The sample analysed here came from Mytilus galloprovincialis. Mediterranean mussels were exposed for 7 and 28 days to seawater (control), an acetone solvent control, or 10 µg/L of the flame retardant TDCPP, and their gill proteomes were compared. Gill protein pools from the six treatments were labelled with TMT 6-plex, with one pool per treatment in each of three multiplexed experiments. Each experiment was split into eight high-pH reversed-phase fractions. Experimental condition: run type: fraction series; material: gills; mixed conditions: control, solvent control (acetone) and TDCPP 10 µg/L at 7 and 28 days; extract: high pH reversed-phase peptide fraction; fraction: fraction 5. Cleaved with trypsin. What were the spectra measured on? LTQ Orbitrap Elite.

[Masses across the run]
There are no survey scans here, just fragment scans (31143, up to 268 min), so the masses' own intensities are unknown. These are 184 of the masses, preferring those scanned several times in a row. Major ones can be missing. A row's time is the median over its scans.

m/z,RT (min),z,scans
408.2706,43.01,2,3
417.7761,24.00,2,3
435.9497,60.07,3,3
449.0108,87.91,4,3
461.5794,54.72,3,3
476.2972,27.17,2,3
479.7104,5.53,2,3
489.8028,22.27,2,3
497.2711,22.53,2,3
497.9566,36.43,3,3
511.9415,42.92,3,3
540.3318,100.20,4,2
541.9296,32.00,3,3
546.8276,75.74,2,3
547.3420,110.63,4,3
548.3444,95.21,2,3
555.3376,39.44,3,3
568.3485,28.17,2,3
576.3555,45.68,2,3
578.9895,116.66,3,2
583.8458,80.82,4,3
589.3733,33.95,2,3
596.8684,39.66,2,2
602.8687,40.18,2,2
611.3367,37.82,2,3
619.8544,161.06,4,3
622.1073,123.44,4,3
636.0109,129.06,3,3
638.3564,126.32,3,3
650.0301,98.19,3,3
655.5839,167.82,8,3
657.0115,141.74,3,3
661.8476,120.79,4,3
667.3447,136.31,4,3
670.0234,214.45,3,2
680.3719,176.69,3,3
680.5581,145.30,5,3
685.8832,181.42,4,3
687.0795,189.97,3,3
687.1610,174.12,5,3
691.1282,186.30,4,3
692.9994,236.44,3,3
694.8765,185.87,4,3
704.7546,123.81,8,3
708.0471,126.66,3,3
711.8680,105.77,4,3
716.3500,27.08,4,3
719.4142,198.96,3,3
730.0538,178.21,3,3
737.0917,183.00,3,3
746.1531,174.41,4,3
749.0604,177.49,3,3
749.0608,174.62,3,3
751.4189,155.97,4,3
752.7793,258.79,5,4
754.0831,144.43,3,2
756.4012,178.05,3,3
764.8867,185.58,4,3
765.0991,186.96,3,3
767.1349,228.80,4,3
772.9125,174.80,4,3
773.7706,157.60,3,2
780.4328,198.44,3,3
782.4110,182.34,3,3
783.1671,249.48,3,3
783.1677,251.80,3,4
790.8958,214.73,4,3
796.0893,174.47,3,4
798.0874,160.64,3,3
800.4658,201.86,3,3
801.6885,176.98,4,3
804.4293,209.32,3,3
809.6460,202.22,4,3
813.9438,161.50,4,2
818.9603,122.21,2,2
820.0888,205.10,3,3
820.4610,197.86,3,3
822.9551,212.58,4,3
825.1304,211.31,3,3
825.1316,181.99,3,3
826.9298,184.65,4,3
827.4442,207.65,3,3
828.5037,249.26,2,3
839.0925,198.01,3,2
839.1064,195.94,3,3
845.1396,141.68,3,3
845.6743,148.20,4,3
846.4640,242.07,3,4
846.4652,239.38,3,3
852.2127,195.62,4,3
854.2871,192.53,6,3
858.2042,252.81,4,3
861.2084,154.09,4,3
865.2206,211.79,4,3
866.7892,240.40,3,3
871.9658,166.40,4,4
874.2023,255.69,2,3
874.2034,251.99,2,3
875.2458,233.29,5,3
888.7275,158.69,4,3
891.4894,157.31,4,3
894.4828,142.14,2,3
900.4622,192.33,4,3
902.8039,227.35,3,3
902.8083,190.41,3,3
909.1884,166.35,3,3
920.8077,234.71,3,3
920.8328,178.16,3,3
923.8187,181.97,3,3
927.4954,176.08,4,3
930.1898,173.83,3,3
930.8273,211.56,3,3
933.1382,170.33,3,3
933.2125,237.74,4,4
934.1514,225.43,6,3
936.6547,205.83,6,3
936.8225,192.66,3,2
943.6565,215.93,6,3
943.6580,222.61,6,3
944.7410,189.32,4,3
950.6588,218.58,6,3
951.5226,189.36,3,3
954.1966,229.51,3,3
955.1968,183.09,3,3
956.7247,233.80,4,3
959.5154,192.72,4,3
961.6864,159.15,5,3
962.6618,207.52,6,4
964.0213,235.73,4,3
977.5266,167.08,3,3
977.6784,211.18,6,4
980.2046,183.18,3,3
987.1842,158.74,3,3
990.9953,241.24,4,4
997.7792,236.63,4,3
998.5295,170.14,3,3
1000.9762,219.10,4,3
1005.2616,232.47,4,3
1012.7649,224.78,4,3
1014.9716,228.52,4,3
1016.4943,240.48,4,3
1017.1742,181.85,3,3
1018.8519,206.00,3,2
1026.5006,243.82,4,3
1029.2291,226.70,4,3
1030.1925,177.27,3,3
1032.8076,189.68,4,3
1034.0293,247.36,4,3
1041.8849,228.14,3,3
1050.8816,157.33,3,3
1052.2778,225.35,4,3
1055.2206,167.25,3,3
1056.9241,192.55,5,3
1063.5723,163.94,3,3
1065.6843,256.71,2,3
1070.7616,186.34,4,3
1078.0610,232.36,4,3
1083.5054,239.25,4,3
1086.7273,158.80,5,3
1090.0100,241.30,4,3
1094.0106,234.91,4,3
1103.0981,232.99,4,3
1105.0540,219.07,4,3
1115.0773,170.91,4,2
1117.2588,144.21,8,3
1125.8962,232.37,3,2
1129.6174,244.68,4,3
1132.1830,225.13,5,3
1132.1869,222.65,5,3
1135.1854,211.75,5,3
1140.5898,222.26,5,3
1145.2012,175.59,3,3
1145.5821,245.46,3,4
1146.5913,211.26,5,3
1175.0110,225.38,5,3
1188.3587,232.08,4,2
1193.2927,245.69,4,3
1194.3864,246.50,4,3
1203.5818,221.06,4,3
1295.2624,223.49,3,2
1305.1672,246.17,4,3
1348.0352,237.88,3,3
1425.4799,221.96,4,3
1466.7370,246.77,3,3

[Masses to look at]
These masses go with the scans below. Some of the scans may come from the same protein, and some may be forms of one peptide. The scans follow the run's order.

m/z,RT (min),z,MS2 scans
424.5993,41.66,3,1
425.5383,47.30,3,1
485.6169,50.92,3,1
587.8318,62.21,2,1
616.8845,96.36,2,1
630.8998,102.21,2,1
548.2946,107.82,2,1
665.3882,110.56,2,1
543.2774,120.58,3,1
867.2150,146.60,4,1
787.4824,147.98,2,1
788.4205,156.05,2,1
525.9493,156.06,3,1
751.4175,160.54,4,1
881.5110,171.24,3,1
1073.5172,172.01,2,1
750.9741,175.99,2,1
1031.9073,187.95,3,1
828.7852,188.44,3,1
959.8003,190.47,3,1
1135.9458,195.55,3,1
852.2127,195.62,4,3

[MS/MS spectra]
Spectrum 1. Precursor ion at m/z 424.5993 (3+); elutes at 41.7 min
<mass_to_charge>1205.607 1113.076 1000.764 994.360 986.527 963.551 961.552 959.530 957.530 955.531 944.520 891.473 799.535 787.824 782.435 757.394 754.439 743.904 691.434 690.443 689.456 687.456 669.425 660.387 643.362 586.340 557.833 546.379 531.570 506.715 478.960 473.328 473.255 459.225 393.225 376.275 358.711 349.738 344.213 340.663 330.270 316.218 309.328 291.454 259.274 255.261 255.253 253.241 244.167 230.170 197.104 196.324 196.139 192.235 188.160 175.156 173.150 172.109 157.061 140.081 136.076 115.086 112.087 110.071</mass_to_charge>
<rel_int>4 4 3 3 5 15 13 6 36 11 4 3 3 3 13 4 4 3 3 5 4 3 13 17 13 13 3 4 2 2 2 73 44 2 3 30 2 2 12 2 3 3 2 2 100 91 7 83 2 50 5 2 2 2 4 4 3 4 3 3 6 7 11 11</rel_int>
Top hit: [TMT6plex]-NELGRPK[TMT6plex] (confidence 90%)
Annotated peaks: {"376.275": "y1", "473.328": "y2", "799.535": "y5", "344.213": "b1", "473.255": "b2", "586.340": "b3", "643.362": "b4", "669.425": "y4-NH3", "782.435": "b5-NH3", "316.218": "a1", "112.087": "immonium R-NH3", "230.170": "whole tag"}

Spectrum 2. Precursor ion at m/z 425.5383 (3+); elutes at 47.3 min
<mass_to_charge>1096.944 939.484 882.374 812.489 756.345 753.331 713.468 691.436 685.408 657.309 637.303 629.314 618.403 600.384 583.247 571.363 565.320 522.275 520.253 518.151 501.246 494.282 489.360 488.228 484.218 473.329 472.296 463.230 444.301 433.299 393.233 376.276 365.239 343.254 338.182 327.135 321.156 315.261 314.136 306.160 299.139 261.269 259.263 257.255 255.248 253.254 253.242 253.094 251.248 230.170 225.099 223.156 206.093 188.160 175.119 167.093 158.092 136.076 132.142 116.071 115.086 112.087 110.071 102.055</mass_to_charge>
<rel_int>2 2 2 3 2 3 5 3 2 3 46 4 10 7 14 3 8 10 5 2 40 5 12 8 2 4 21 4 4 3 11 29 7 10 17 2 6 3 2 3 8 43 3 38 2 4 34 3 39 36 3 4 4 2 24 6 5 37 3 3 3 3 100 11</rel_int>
Top hit: [TMT6plex]-YEDHYYR (confidence 99%)
Annotated peaks: {"175.119": "y1", "338.182": "y2", "501.246": "y3", "753.331": "y5", "882.374": "y6", "393.233": "b1", "522.275": "b2", "637.303": "b3", "158.092": "y1-NH3", "321.156": "y2-NH3", "484.218": "y3-NH3", "756.345": "b4-H2O", "365.239": "a1", "494.282": "a2", "225.099": "DH-CO internal", "253.094": "DH internal", "299.139": "YY-CO internal", "327.135": "YY internal", "102.055": "immonium E", "110.071": "immonium H", "112.087": "immonium R-NH3", "136.076": "immonium Y", "230.170": "whole tag"}

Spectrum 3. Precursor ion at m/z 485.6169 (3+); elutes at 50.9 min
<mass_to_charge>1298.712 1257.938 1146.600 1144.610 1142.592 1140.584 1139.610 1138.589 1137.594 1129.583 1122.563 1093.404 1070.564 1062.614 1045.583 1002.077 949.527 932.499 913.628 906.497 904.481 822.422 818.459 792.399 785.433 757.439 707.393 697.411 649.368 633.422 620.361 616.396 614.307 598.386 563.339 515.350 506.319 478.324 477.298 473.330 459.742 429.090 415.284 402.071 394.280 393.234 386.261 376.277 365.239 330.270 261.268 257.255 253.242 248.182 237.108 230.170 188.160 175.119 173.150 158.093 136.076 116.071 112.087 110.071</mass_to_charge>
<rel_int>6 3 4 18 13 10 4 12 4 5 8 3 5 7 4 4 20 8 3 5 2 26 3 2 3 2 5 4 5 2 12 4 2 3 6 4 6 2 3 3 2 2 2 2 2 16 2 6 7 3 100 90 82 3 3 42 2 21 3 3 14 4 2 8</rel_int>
Top hit: [TMT6plex]-YIGGSDTK[TMT6plex]R (confidence 99%)
Annotated peaks: {"175.119": "y1", "633.422": "y3", "949.527": "y7", "1062.614": "y8", "393.234": "b1", "506.319": "b2", "563.339": "b3", "620.361": "b4", "707.393": "b5", "822.422": "b6", "158.093": "y1-NH3", "515.350": "y2-NH3", "616.396": "y3-NH3", "818.459": "y5-NH3", "932.499": "y7-NH3", "1045.583": "y8-NH3", "365.239": "a1", "478.324": "a2", "112.087": "immonium R-NH3", "136.076": "immonium Y", "230.170": "whole tag"}

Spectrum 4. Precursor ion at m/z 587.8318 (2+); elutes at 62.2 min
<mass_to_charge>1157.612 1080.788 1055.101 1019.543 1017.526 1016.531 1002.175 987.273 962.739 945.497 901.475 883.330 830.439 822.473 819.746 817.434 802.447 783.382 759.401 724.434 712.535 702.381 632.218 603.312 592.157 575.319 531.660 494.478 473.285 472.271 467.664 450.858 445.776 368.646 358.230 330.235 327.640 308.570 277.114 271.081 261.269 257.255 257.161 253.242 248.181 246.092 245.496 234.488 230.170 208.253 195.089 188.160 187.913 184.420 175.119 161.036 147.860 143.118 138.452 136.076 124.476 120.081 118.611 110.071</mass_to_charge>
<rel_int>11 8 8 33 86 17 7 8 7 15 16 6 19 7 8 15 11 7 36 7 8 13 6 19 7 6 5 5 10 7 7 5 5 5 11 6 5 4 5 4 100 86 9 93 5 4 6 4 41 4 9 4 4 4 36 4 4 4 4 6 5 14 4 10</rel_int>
Top hit: [TMT6plex]-QNMVGAAVR (confidence 99%)
Annotated peaks: {"175.119": "y1", "473.285": "y5", "817.434": "y8", "358.230": "b1", "472.271": "b2", "603.312": "b3", "702.381": "b4", "759.401": "b5", "830.439": "b6", "901.475": "b7", "257.161": "y2-NH3", "330.235": "a1", "575.319": "a3", "802.447": "a6", "230.170": "whole tag"}

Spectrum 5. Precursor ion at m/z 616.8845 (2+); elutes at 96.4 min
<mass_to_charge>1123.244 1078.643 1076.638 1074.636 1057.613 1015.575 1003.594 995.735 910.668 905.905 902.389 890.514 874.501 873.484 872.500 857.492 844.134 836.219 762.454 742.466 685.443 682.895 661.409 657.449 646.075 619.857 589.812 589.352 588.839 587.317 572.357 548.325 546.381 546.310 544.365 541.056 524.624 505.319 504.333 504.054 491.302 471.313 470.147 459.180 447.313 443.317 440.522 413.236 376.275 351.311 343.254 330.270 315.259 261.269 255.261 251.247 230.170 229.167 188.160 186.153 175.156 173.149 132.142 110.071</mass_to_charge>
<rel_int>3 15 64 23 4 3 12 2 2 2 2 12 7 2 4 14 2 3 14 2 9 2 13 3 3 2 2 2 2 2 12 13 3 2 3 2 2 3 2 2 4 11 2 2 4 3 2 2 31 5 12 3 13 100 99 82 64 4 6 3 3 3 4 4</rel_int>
Top hit: [TMT6plex]-LQTLGDK[TMT6plex] (confidence 99%)
Annotated peaks: {"376.275": "y1", "491.302": "y2", "548.325": "y3", "661.409": "y4", "762.454": "y5", "890.514": "y6", "343.254": "b1", "471.313": "b2", "572.357": "b3", "685.443": "b4", "742.466": "b5", "857.492": "b6", "872.500": "y6-H2O", "873.484": "y6-NH3", "315.259": "a1", "443.317": "a2", "544.365": "a3", "657.449": "a4", "230.170": "whole tag"}

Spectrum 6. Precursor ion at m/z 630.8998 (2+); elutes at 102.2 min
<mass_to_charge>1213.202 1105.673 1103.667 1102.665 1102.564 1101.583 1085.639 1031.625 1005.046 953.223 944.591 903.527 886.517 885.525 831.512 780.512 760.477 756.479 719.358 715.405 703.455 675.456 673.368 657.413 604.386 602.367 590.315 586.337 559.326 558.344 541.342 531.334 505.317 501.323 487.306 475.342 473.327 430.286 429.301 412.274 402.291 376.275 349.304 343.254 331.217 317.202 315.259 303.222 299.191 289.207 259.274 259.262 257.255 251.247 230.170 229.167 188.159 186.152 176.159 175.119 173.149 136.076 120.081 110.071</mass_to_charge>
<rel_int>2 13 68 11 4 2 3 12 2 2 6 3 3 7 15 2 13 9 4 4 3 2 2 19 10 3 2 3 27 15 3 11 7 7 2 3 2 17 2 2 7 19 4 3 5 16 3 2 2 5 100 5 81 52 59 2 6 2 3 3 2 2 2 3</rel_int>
Top hit: [TMT6plex]-SLAGVVEK[TMT6plex] (confidence 99%)
Annotated peaks: {"376.275": "y1", "505.317": "y2", "604.386": "y3", "703.455": "y4", "760.477": "y5", "831.512": "y6", "944.591": "y7", "317.202": "b1", "430.286": "b2", "501.323": "b3", "558.344": "b4", "657.413": "b5", "756.479": "b6", "885.525": "b7", "487.306": "y2-H2O", "412.274": "b2-H2O", "289.207": "a1", "402.291": "a2", "473.327": "a3", "230.170": "whole tag"}

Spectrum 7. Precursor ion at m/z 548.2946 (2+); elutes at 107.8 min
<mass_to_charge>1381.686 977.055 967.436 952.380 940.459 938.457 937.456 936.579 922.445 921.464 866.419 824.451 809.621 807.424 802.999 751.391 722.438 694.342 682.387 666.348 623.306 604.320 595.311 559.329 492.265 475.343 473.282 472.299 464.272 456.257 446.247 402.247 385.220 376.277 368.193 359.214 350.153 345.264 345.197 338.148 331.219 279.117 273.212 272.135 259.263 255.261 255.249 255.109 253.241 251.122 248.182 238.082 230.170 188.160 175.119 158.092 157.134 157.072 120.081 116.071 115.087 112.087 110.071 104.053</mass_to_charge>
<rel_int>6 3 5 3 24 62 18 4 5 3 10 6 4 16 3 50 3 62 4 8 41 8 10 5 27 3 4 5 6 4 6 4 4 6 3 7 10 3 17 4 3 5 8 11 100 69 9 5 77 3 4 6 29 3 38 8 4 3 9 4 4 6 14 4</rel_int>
Top hit: [TMT6plex]-DFMALNR (confidence 99%)
Annotated peaks: {"175.119": "y1", "402.247": "y3", "473.282": "y4", "604.320": "y5", "751.391": "y6", "345.197": "b1", "492.265": "b2", "623.306": "b3", "694.342": "b4", "807.424": "b5", "921.464": "b6", "158.092": "y1-NH3", "272.135": "y2-NH3", "385.220": "y3-NH3", "456.257": "y4-NH3", "464.272": "a2", "595.311": "a3", "666.348": "a4", "350.153": "FMA internal", "104.053": "immonium M", "112.087": "immonium R-NH3", "120.081": "immonium F", "230.170": "whole tag"}

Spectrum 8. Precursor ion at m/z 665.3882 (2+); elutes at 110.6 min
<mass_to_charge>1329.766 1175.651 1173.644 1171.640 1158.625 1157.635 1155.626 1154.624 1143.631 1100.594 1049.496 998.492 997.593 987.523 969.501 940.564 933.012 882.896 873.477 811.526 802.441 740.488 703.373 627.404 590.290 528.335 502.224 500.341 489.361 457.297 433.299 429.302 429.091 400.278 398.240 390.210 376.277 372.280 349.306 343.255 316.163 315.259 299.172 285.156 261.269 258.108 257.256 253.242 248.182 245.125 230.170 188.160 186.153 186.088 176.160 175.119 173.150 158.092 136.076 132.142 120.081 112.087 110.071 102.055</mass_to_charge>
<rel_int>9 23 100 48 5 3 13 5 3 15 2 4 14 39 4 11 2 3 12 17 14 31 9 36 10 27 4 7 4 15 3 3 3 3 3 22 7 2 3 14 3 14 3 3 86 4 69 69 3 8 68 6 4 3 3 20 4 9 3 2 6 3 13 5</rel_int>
Top hit: [TMT6plex]-LNAVLAEGASR (confidence 99%)
Annotated peaks: {"175.119": "y1", "390.210": "y4", "590.290": "y6", "703.373": "y7", "802.441": "y8", "873.477": "y9", "987.523": "y10", "343.255": "b1", "457.297": "b2", "528.335": "b3", "627.404": "b4", "740.488": "b5", "811.526": "b6", "940.564": "b7", "997.593": "b8", "158.092": "y1-NH3", "245.125": "y2-NH3", "316.163": "y3-NH3", "502.224": "y5-NH3", "315.259": "a1", "429.302": "a2", "500.341": "a3", "1329.766": "p", "258.108": "AEG internal", "285.156": "NAV internal", "398.240": "NAVL internal", "102.055": "immonium E", "112.087": "immonium R-NH3", "230.170": "whole tag"}

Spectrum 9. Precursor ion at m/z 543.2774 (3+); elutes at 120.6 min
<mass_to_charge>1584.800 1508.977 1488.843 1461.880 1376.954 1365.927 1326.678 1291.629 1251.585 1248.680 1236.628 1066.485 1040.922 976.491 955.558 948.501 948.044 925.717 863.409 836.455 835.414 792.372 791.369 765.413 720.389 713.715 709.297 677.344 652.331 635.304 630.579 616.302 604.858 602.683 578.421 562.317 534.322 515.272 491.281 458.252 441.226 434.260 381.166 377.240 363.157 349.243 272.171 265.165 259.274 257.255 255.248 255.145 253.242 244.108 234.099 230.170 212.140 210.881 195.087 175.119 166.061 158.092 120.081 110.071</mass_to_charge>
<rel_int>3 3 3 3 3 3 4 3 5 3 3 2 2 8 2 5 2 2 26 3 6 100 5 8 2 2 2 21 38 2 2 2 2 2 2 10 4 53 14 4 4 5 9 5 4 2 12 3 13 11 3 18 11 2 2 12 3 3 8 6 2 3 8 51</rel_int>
Top hit: [TMT6plex]-FGGADDALHGWPR (confidence 99%)
Annotated peaks: {"175.119": "y1", "272.171": "y2", "458.252": "y3", "515.272": "y4", "652.331": "y5", "765.413": "y6", "836.455": "y7", "1251.585": "y12", "377.240": "b1", "434.260": "b2", "491.281": "b3", "562.317": "b4", "677.344": "b5", "792.372": "b6", "863.409": "b7", "976.491": "b8", "158.092": "y1-NH3", "255.145": "y2-NH3", "441.226": "y3-NH3", "635.304": "y5-NH3", "349.243": "a1", "534.322": "a4", "835.414": "a7", "948.501": "a8", "195.087": "HG internal", "244.108": "GW internal", "381.166": "HGW internal", "110.071": "immonium H", "120.081": "immonium F", "230.170": "whole tag"}

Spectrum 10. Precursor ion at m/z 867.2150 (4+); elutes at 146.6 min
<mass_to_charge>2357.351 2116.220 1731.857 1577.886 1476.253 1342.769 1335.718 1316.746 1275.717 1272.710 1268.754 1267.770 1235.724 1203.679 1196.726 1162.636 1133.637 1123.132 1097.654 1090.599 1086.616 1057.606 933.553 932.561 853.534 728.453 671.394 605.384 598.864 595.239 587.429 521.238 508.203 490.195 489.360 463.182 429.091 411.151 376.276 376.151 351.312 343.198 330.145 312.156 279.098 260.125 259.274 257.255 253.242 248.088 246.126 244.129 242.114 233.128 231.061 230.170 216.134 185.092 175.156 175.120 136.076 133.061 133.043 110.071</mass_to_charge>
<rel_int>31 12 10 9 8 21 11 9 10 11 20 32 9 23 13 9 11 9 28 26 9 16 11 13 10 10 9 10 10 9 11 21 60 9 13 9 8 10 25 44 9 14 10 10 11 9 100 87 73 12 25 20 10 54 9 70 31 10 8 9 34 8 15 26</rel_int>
Top hit: [TMT6plex]-K[TMT6plex]HEIMVAPEK[TMT6plex]EYTLIC[Carbamidomethyl]IQSPYDN (confidence 99%)
Annotated peaks: {"133.061": "y1", "248.088": "y2", "411.151": "y3", "508.203": "y4", "595.239": "y5", "587.429": "b1", "853.534": "b3", "1097.654": "b5", "1196.726": "b6", "598.864": "b6 2+", "1267.770": "b7", "2357.351": "b14", "1235.724": "b15 2+", "231.061": "y2-NH3", "490.195": "y4-H2O", "376.151": "PYD internal", "463.182": "SPYD internal", "110.071": "immonium H", "133.043": "immonium C(cam)", "136.076": "immonium Y", "230.170": "whole tag"}

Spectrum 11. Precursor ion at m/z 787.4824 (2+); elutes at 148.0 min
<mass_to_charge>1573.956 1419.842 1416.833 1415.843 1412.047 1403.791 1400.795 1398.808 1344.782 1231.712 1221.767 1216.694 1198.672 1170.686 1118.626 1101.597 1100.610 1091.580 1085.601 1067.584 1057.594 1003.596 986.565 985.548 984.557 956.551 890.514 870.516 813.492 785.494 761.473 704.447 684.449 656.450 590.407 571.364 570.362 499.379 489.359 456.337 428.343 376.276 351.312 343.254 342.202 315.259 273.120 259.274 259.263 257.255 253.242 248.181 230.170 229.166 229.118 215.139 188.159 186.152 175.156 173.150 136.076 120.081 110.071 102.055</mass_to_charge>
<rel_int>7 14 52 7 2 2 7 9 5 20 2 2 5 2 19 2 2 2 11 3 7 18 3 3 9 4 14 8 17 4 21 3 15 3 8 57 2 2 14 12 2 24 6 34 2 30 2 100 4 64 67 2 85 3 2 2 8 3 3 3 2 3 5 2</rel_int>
Top hit: [TMT6plex]-IIDLEGNTLK[TMT6plex] (confidence 99%)
Annotated peaks: {"376.276": "y1", "489.359": "y2", "590.407": "y3", "704.447": "y4", "761.473": "y5", "890.514": "y6", "1003.596": "y7", "1118.626": "y8", "1231.712": "y9", "343.254": "b1", "456.337": "b2", "571.364": "b3", "684.449": "b4", "813.492": "b5", "870.516": "b6", "984.557": "b7", "1085.601": "b8", "986.565": "y7-NH3", "1100.610": "y8-H2O", "1101.597": "y8-NH3", "1067.584": "b8-H2O", "315.259": "a1", "428.343": "a2", "656.450": "a4", "785.494": "a5", "1573.956": "p", "215.139": "TL internal", "229.118": "ID internal", "273.120": "GNT internal", "342.202": "IDL internal", "102.055": "immonium E", "230.170": "whole tag"}

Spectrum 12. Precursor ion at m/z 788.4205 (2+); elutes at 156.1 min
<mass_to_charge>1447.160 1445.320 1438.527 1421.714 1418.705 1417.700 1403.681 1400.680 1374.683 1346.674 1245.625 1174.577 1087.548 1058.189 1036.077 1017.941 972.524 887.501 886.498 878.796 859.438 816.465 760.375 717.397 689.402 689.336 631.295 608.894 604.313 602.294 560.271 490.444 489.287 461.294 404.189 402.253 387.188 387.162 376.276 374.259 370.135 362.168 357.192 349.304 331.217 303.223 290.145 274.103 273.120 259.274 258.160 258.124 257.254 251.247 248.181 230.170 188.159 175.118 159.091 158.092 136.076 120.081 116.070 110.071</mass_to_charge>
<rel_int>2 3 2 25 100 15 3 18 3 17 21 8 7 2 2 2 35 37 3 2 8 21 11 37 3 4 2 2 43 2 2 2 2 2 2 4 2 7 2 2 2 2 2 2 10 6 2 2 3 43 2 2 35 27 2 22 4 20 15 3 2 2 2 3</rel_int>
Top hit: [TMT6plex]-TASDIVAWVNDR (confidence 99%)
Annotated peaks: {"175.118": "y1", "290.145": "y2", "404.189": "y3", "689.336": "y5", "760.375": "y6", "859.438": "y7", "972.524": "y8", "1087.548": "y9", "1174.577": "y10", "1245.625": "y11", "331.217": "b1", "402.253": "b2", "489.287": "b3", "604.313": "b4", "717.397": "b5", "816.465": "b6", "887.501": "b7", "158.092": "y1-NH3", "273.120": "y2-NH3", "387.162": "y3-NH3", "303.223": "a1", "374.259": "a2", "461.294": "a3", "689.402": "a5", "258.124": "AW internal", "274.103": "ASD internal", "357.192": "VAW internal", "387.188": "ASDI internal", "159.091": "immonium W", "230.170": "whole tag"}

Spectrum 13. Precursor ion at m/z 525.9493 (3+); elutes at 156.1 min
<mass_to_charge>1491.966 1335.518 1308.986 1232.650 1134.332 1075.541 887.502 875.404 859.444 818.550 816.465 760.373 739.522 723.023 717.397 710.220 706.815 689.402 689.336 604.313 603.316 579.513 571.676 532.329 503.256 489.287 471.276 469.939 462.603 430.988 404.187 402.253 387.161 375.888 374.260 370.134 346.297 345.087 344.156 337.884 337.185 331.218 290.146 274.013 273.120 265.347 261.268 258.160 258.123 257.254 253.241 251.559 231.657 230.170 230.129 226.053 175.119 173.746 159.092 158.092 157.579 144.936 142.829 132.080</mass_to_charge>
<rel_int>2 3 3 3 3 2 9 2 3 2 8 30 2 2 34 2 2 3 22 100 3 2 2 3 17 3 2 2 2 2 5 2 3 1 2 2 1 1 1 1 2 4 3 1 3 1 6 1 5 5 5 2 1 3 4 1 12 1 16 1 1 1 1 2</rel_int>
Same neutral mass as scan 12, at another charge and at about the same time. The peaks in common include scan 12's b6, b7, y1, y2, y3, y5, y6 and y7.
Top hit: [TMT6plex]-TASDIVAWVNDR (confidence 99%)
Annotated peaks: {"175.119": "y1", "290.146": "y2", "404.187": "y3", "503.256": "y4", "689.336": "y5", "760.373": "y6", "859.444": "y7", "331.218": "b1", "402.253": "b2", "489.287": "b3", "604.313": "b4", "717.397": "b5", "816.465": "b6", "887.502": "b7", "158.092": "y1-NH3", "273.120": "y2-NH3", "387.161": "y3-NH3", "471.276": "b3-H2O", "374.260": "a2", "689.402": "a5", "230.129": "AW-CO internal", "258.123": "AW internal", "159.092": "immonium W", "230.170": "whole tag"}

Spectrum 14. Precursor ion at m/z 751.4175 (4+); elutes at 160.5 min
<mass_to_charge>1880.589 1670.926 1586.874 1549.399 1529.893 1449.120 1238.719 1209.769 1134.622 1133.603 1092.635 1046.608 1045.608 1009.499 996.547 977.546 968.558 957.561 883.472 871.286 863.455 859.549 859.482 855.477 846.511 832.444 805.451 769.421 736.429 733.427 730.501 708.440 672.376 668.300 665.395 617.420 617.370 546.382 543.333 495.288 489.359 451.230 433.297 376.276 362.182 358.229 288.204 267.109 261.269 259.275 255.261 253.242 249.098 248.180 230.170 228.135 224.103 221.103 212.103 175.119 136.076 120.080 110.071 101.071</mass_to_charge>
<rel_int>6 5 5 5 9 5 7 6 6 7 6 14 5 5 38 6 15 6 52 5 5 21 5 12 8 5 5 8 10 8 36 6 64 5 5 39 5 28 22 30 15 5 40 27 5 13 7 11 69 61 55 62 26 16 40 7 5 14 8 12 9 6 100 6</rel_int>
Top hit: [TMT6plex]-LAEEPNLHSTDVQVLEHELAIGK[TMT6plex] at M+2 (confidence 99%)
Annotated peaks: {"376.276": "y1", "433.297": "y2", "546.382": "y3", "617.420": "y4", "730.501": "y5", "859.549": "y6", "1238.719": "y9", "733.427": "y11 2+", "543.333": "b3", "672.376": "b4", "769.421": "b5", "883.472": "b6", "996.547": "b7", "1133.603": "b8", "855.477": "a6", "968.558": "a7", "212.103": "PN internal", "228.135": "NL internal", "249.098": "EH-H2O internal", "267.109": "EH internal", "451.230": "HELA internal", "101.071": "immonium Q", "110.071": "immonium H", "230.170": "whole tag"}

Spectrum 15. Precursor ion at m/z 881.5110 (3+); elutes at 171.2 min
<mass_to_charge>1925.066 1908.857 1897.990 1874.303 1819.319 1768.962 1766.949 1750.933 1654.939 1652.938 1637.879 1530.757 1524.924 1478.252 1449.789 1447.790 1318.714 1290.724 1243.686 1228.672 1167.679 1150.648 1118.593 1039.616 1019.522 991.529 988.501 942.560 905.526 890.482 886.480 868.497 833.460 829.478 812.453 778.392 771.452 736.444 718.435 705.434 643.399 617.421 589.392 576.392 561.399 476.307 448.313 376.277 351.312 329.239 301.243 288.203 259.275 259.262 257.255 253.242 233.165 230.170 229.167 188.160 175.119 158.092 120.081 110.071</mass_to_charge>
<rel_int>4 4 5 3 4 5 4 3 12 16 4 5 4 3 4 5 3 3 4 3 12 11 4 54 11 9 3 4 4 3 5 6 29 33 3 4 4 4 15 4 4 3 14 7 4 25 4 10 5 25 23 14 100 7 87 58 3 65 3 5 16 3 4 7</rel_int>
Top hit: [TMT6plex]-VFIEN[Deamidated]GEVK[TMT6plex]QPLPTLTELR (confidence 99%)
Annotated peaks: {"175.119": "y1", "288.203": "y2", "829.478": "y7", "942.560": "y8", "1039.616": "y9", "1167.679": "y10", "1524.924": "y11", "329.239": "b1", "476.307": "b2", "589.392": "b3", "718.435": "b4", "833.460": "b5", "890.482": "b6", "1019.522": "b7", "1118.593": "b8", "158.092": "y1-NH3", "812.453": "y7-NH3", "1150.648": "y10-NH3", "301.243": "a1", "448.313": "a2", "561.399": "a3", "991.529": "a7", "643.399": "GEVK[TMT6plex] internal", "120.081": "immonium F", "230.170": "whole tag"}

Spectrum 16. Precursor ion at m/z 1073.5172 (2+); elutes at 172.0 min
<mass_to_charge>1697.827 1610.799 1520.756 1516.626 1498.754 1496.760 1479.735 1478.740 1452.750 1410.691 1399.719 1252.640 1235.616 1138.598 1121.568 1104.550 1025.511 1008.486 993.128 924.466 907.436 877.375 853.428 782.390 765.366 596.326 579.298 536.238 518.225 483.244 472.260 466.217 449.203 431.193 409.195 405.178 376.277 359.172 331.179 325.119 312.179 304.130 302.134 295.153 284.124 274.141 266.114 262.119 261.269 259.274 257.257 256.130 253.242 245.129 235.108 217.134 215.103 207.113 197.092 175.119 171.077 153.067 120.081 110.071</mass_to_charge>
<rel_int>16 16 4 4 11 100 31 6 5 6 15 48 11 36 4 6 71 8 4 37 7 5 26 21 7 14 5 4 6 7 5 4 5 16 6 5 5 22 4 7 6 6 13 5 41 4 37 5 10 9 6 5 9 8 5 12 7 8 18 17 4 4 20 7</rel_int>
Top hit: [Acetyl]-ATSFSNPFNLTAAGELGNHR (confidence 99%)
Annotated peaks: {"175.119": "y1", "312.179": "y2", "483.244": "y4", "596.326": "y5", "782.390": "y7", "853.428": "y8", "924.466": "y9", "1025.511": "y10", "1138.598": "y11", "1252.640": "y12", "1399.719": "y13", "1496.760": "y14", "1610.799": "y15", "1697.827": "y16", "215.103": "b2", "302.134": "b3", "449.203": "b4", "536.238": "b5", "295.153": "y2-NH3", "409.195": "y3-NH3", "466.217": "y4-NH3", "579.298": "y5-NH3", "765.366": "y7-NH3", "907.436": "y9-NH3", "1008.486": "y10-NH3", "1121.568": "y11-NH3", "1235.616": "y12-NH3", "1478.740": "y14-H2O", "1479.735": "y14-NH3", "197.092": "b2-H2O", "284.124": "b3-H2O", "431.193": "b4-H2O", "518.225": "b5-H2O", "877.375": "b8-NH3", "274.141": "a3", "207.113": "SF-CO internal", "217.134": "PF-CO internal", "235.108": "SF internal", "245.129": "PF internal", "262.119": "FN internal", "359.172": "NPF internal", "110.071": "immonium H", "120.081": "immonium F"}

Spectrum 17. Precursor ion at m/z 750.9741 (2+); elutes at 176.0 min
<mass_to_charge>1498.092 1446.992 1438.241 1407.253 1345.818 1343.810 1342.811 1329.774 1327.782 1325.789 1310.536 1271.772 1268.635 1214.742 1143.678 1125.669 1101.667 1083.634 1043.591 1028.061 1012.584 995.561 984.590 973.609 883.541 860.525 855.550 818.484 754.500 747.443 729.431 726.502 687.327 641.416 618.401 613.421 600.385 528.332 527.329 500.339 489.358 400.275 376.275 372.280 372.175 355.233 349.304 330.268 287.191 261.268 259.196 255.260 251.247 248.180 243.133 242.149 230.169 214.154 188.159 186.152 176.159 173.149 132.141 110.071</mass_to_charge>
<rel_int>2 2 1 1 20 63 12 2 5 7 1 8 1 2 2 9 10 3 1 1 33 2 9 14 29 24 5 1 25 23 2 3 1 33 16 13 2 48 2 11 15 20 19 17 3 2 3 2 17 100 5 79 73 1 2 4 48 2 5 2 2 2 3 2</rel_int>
Top hit: [TMT6plex]-GLQLLEELK[TMT6plex] (confidence 99%)
Annotated peaks: {"376.275": "y1", "489.358": "y2", "618.401": "y3", "747.443": "y4", "860.525": "y5", "973.609": "y6", "1101.667": "y7", "1214.742": "y8", "287.191": "b1", "400.275": "b2", "528.332": "b3", "641.416": "b4", "754.500": "b5", "883.541": "b6", "1012.584": "b7", "1125.669": "b8", "600.385": "y3-H2O", "729.431": "y4-H2O", "995.561": "b7-NH3", "259.196": "a1", "372.280": "a2", "500.339": "a3", "613.421": "a4", "726.502": "a5", "855.550": "a6", "984.590": "a7", "214.154": "LQ-CO internal", "242.149": "LQ internal", "243.133": "LE internal", "355.233": "LQL internal", "372.175": "LEE internal", "230.169": "whole tag"}

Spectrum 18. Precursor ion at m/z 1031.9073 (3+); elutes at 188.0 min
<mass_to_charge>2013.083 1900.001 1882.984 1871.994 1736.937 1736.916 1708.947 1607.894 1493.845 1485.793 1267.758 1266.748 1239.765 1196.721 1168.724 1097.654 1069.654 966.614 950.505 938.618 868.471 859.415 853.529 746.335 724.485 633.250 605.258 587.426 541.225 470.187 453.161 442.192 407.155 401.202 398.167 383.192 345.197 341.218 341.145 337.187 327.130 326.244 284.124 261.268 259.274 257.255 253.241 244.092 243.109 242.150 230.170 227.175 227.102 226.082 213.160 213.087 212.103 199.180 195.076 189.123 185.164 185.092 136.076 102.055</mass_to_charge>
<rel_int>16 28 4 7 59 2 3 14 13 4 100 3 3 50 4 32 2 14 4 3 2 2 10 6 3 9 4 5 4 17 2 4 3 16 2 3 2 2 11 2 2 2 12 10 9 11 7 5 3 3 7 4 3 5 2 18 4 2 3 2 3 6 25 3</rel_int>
Top hit: [TMT6plex]-K[TMT6plex]HEIMVAPENEYLLIVIQNPDAV (confidence 99%)
Annotated peaks: {"189.123": "y2", "401.202": "y4", "587.426": "b1", "724.485": "b2", "853.529": "b3", "966.614": "b4", "1097.654": "b5", "1196.721": "b6", "1267.758": "b7", "1493.845": "b9", "1607.894": "b10", "1736.937": "b11", "1900.001": "b12", "950.505": "b12 2+", "2013.083": "b13", "383.192": "y4-H2O", "1882.984": "b12-NH3", "938.618": "a4", "1069.654": "a5", "1168.724": "a6", "1239.765": "a7", "1708.947": "a11", "1871.994": "a12", "185.092": "PD-CO internal", "185.164": "IV-CO internal", "199.180": "LL-CO internal", "212.103": "NP internal", "213.087": "PD internal", "213.160": "IV internal", "226.082": "EN-H2O internal", "227.102": "PE internal", "227.175": "LL internal", "242.150": "IQ internal", "243.109": "QN internal", "244.092": "EN internal", "284.124": "PDA internal", "326.244": "LIV internal", "327.130": "NPD internal", "341.145": "PEN internal", "341.218": "VIQ internal", "398.167": "NPDA internal", "407.155": "NEY internal", "470.187": "PENE internal", "633.250": "PENEY internal", "746.335": "PENEYL internal", "102.055": "immonium E", "136.076": "immonium Y", "230.170": "whole tag"}

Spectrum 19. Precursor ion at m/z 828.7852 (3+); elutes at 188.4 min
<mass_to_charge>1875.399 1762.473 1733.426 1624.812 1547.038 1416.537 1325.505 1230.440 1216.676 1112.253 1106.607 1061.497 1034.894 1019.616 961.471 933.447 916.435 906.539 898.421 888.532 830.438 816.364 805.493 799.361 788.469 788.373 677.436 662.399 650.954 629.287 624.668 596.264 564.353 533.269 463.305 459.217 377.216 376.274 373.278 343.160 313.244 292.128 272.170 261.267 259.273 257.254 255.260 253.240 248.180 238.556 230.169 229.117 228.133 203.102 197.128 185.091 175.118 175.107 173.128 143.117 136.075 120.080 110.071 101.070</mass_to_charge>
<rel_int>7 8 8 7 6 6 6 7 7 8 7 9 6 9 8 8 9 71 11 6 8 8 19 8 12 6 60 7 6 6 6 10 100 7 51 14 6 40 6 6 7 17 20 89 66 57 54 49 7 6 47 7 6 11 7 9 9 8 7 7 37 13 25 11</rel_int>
Top hit: TTLDNSTTVQYAGLITQLTSK[TMT6plex] (confidence 99%)
Annotated peaks: {"376.274": "y1", "463.305": "y2", "564.353": "y3", "677.436": "y4", "805.493": "y5", "906.539": "y6", "1019.616": "y7", "203.102": "b2", "933.447": "b9", "1061.497": "b10", "788.469": "y5-NH3", "888.532": "y6-H2O", "185.091": "b2-H2O", "816.364": "b8-H2O", "175.107": "a2", "292.128": "YAG internal", "343.160": "LDN internal", "101.070": "immonium Q", "136.075": "immonium Y", "230.169": "whole tag"}

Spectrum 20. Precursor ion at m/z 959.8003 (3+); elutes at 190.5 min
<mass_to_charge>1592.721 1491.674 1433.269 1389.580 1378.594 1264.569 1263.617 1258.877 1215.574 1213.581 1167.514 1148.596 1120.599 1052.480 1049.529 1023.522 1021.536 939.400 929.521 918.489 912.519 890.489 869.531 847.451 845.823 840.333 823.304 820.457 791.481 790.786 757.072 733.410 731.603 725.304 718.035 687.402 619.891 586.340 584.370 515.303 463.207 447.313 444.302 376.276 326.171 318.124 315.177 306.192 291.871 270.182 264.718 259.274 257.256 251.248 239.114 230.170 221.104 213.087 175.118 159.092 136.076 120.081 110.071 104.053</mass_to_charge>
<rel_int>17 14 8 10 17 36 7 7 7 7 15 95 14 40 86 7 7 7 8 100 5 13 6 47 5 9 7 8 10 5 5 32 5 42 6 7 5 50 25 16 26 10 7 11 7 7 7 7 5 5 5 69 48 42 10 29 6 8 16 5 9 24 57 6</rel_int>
Top hit: [TMT6plex]-DGLAFNAMVHTINPDLVDFDQC[Carbamidomethyl]R (confidence 99%)
Annotated peaks: {"175.118": "y1", "463.207": "y3", "725.304": "y5", "840.333": "y6", "939.400": "y7", "1052.480": "y8", "1167.514": "y9", "1264.569": "y10", "1378.594": "y11", "1491.674": "y12", "1592.721": "y13", "515.303": "b3", "586.340": "b4", "733.410": "b5", "847.451": "b6", "918.489": "b7", "1049.529": "b8", "1148.596": "b9", "318.124": "y2-NH3", "823.304": "y6-NH3", "1263.617": "b21-NH3 2+", "890.489": "a7", "1021.536": "a8", "1120.599": "a9", "213.087": "PD internal", "221.104": "HT-H2O internal", "239.114": "HT internal", "326.171": "PDL internal", "104.053": "immonium M", "110.071": "immonium H", "120.081": "immonium F", "230.170": "whole tag"}

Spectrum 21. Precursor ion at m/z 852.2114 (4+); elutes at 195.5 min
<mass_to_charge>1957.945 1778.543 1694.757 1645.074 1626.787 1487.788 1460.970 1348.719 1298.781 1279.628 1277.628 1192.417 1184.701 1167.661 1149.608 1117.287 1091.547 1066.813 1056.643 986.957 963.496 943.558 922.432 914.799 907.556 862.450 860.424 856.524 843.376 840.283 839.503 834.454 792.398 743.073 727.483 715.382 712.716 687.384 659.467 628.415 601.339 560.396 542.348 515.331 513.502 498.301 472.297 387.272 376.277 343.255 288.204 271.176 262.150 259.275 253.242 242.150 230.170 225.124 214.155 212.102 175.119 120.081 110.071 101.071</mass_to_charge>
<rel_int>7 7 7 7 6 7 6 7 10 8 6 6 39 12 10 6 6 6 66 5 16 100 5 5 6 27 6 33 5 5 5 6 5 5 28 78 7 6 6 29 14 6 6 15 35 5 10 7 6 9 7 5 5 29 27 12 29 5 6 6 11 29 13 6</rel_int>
Top hit: [TMT6plex]-IEENFTQADK[TMT6plex]DNSGTLQLSEVIQVLR (confidence 99%)
Annotated peaks: {"175.119": "y1", "288.204": "y2", "387.272": "y3", "515.331": "y4", "628.415": "y5", "727.483": "y6", "856.524": "y7", "943.558": "y8", "1056.643": "y9", "1184.701": "y10", "343.255": "b1", "472.297": "b2", "601.339": "b3", "715.382": "b4", "862.450": "b5", "963.496": "b6", "1277.628": "b9", "271.176": "y2-NH3", "498.301": "y4-NH3", "839.503": "y7-NH3", "687.384": "a4", "834.454": "a5", "214.155": "LQ-CO internal", "242.150": "LQ internal", "101.071": "immonium Q", "120.081": "immonium F", "230.170": "whole tag"}

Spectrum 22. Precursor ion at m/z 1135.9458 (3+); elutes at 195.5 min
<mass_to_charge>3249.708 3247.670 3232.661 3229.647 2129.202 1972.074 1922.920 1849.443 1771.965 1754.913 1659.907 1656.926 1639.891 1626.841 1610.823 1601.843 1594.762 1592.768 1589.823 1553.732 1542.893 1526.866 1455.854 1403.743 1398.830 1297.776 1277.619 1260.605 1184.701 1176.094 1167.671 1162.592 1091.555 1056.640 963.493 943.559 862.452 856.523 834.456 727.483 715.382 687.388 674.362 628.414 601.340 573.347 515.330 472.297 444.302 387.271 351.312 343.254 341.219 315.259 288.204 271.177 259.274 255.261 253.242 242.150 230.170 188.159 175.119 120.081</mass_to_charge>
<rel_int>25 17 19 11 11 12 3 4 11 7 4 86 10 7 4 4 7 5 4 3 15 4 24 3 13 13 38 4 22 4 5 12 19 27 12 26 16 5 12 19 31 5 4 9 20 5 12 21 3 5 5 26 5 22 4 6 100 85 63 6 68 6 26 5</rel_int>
The same neutral mass as scan 21, in a different charge state and at about the same time. Shared peaks include that scan's y3, y4, y5, y6, y7, y8, y9 and y10.
Top hit: [TMT6plex]-IEENFTQADK[TMT6plex]DNSGTLQLSEVIQVLR (confidence 99%)
Annotated peaks: {"175.119": "y1", "288.204": "y2", "387.271": "y3", "515.330": "y4", "628.414": "y5", "727.483": "y6", "856.523": "y7", "943.559": "y8", "1056.640": "y9", "1184.701": "y10", "1297.776": "y11", "1398.830": "y12", "1455.854": "y13", "1542.893": "y14", "1656.926": "y15", "1771.965": "y16", "2129.202": "y17", "343.254": "b1", "472.297": "b2", "601.340": "b3", "715.382": "b4", "862.452": "b5", "963.493": "b6", "1091.555": "b7", "1162.592": "b8", "1277.619": "b9", "271.177": "y2-NH3", "1167.671": "y10-NH3", "1639.891": "y15-NH3", "1754.913": "y16-NH3", "1260.605": "b9-NH3", "315.259": "a1", "444.302": "a2", "573.347": "a3", "687.388": "a4", "834.456": "a5", "242.150": "LQ internal", "341.219": "VIQ internal", "674.362": "K[TMT6plex]DNS internal", "120.081": "immonium F", "230.170": "whole tag"}

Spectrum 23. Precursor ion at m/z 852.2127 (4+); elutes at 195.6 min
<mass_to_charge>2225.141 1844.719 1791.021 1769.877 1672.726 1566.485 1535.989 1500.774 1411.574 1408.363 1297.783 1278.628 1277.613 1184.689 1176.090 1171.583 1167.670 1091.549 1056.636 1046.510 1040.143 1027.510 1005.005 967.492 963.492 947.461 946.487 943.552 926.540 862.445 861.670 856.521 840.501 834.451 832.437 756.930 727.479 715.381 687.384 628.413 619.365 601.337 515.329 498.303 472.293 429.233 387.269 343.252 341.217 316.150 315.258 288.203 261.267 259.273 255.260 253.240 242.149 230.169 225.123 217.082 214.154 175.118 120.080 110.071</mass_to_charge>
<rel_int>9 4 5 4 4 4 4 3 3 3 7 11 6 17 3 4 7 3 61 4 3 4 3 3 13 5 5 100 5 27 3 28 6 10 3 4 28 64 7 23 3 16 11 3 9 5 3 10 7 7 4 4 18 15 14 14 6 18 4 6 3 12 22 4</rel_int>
The same precursor as scan 21 and at about the same time. Shared peaks include scan 21's y3, y4, y5, y6, y7, y8, y9 and y10.
Top hit: [TMT6plex]-IEENFTQADK[TMT6plex]DNSGTLQLSEVIQVLR (confidence 99%)
Annotated peaks: {"175.118": "y1", "288.203": "y2", "387.269": "y3", "515.329": "y4", "628.413": "y5", "727.479": "y6", "856.521": "y7", "943.552": "y8", "1056.636": "y9", "1184.689": "y10", "1297.783": "y11", "343.252": "b1", "472.293": "b2", "601.337": "b3", "715.381": "b4", "862.445": "b5", "963.492": "b6", "1091.549": "b7", "1277.613": "b9", "498.303": "y4-NH3", "1167.670": "y10-NH3", "1046.510": "b15-NH3 2+", "315.258": "a1", "687.384": "a4", "834.451": "a5", "214.154": "LQ-CO internal", "217.082": "SE internal", "242.149": "LQ internal", "316.150": "SEV internal", "341.217": "VIQ internal", "429.233": "LSEV internal", "120.080": "immonium F", "230.169": "whole tag"}

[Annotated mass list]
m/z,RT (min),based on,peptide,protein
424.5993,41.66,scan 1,[TMT6plex]-NELGRPK[TMT6plex],Cilia- and flagella-associated protein 77 (A0A8B6F8W6)
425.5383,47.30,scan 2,[TMT6plex]-YEDHYYR,C-type lectin domain-containing protein (A0A3L5TS86)
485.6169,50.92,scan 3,[TMT6plex]-YIGGSDTK[TMT6plex]R,C-type lectin domain-containing protein (A0A3L5TS86)
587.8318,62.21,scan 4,[TMT6plex]-QNMVGAAVR,Nesprin-1 (A0A8B6GHV0)
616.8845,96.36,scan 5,[TMT6plex]-LQTLGDK[TMT6plex],Nesprin-1 (A0A8B6GHV0)
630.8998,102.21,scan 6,[TMT6plex]-SLAGVVEK[TMT6plex],a variant or close relative of Tripartite motif-containing protein 2/3 (A0A8B6G0I0)
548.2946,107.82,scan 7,[TMT6plex]-DFMALNR,Cilia- and flagella-associated protein 77 (A0A8B6F8W6)
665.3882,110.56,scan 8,[TMT6plex]-LNAVLAEGASR,Nesprin-1 (A0A8B6GHV0)
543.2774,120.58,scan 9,[TMT6plex]-FGGADDALHGWPR,Cilia- and flagella-associated protein 77 (A0A8B6F8W6)
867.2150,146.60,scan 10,[TMT6plex]-K[TMT6plex]HEIMVAPEK[TMT6plex]EYTLIC[Carbamidomethyl]IQSPYDN,a variant or close relative of Dynein light chain roadblock (A0A8B6BRC4)
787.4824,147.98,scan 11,[TMT6plex]-IIDLEGNTLK[TMT6plex],Tripartite motif-containing protein 2/3 (A0A8B6G0I0)
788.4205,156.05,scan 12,[TMT6plex]-TASDIVAWVNDR,protein disulfide-isomerase (A0A8B6FXU3)
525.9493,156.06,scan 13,[TMT6plex]-TASDIVAWVNDR,protein disulfide-isomerase (A0A8B6FXU3)
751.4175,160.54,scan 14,[TMT6plex]-LAEEPNLHSTDVQVLEHELAIGK[TMT6plex] at M+2,Nesprin-1 (A0A8B6GHV0)
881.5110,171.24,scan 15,[TMT6plex]-VFIEN[Deamidated]GEVK[TMT6plex]QPLPTLTELR,Nicotinate phosphoribosyltransferase (A0A8B6D3L1)
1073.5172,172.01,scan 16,[Acetyl]-ATSFSNPFNLTAAGELGNHR,Cilia- and flagella-associated protein 77 (A0A8B6F8W6)
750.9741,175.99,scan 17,[TMT6plex]-GLQLLEELK[TMT6plex],Nesprin-1 (A0A8B6GHV0)
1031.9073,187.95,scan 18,[TMT6plex]-K[TMT6plex]HEIMVAPENEYLLIVIQNPDAV,Dynein light chain roadblock (A0A8B6BRC4)
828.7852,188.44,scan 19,TTLDNSTTVQYAGLITQLTSK[TMT6plex],Dynein light chain roadblock (A0A8B6BRC4)
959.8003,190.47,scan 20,[TMT6plex]-DGLAFNAMVHTINPDLVDFDQC[Carbamidomethyl]R,Nesprin-1 (A0A8B6GHV0)
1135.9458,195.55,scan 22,[TMT6plex]-IEENFTQADK[TMT6plex]DNSGTLQLSEVIQVLR,Sulfhydryl light chain (A0A8B6BHU6)
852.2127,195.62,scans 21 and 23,[TMT6plex]-IEENFTQADK[TMT6plex]DNSGTLQLSEVIQVLR,Sulfhydryl light chain (A0A8B6BHU6)

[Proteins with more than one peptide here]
- Scans 1, 7, 9 and 16: 4 peptides of Cilia- and flagella-associated protein 77 (MGAL_10B044027, A0A8B6F8W6). These scans cover residues 2-21, 33-39, 62-74 and 93-99 of its 271 residues.
- Scans 2 and 3: 2 peptides of C-type lectin domain-containing protein (AM593_10450, A0A3L5TS86). These scans cover residues 153-159 and 194-202 of its 330 residues.
- Scans 4, 5, 8, 14, 17 and 20: 6 peptides of Nesprin-1 (MGAL_10B092269, A0A8B6GHV0). These scans cover residues 230-252, 1415-1425, 1694-1716, 1773-1781, 2009-2015 and 2164-2172 of its 2602 residues.
- Scans 6 and 11: 2 peptides of Tripartite motif-containing protein 2/3 (MGAL_10B018660, A0A8B6G0I0) or of its close relatives.
- Scans 10, 18 and 19: 3 peptides of Dynein light chain roadblock (MGAL_10B074721, A0A8B6BRC4) or of its close relatives.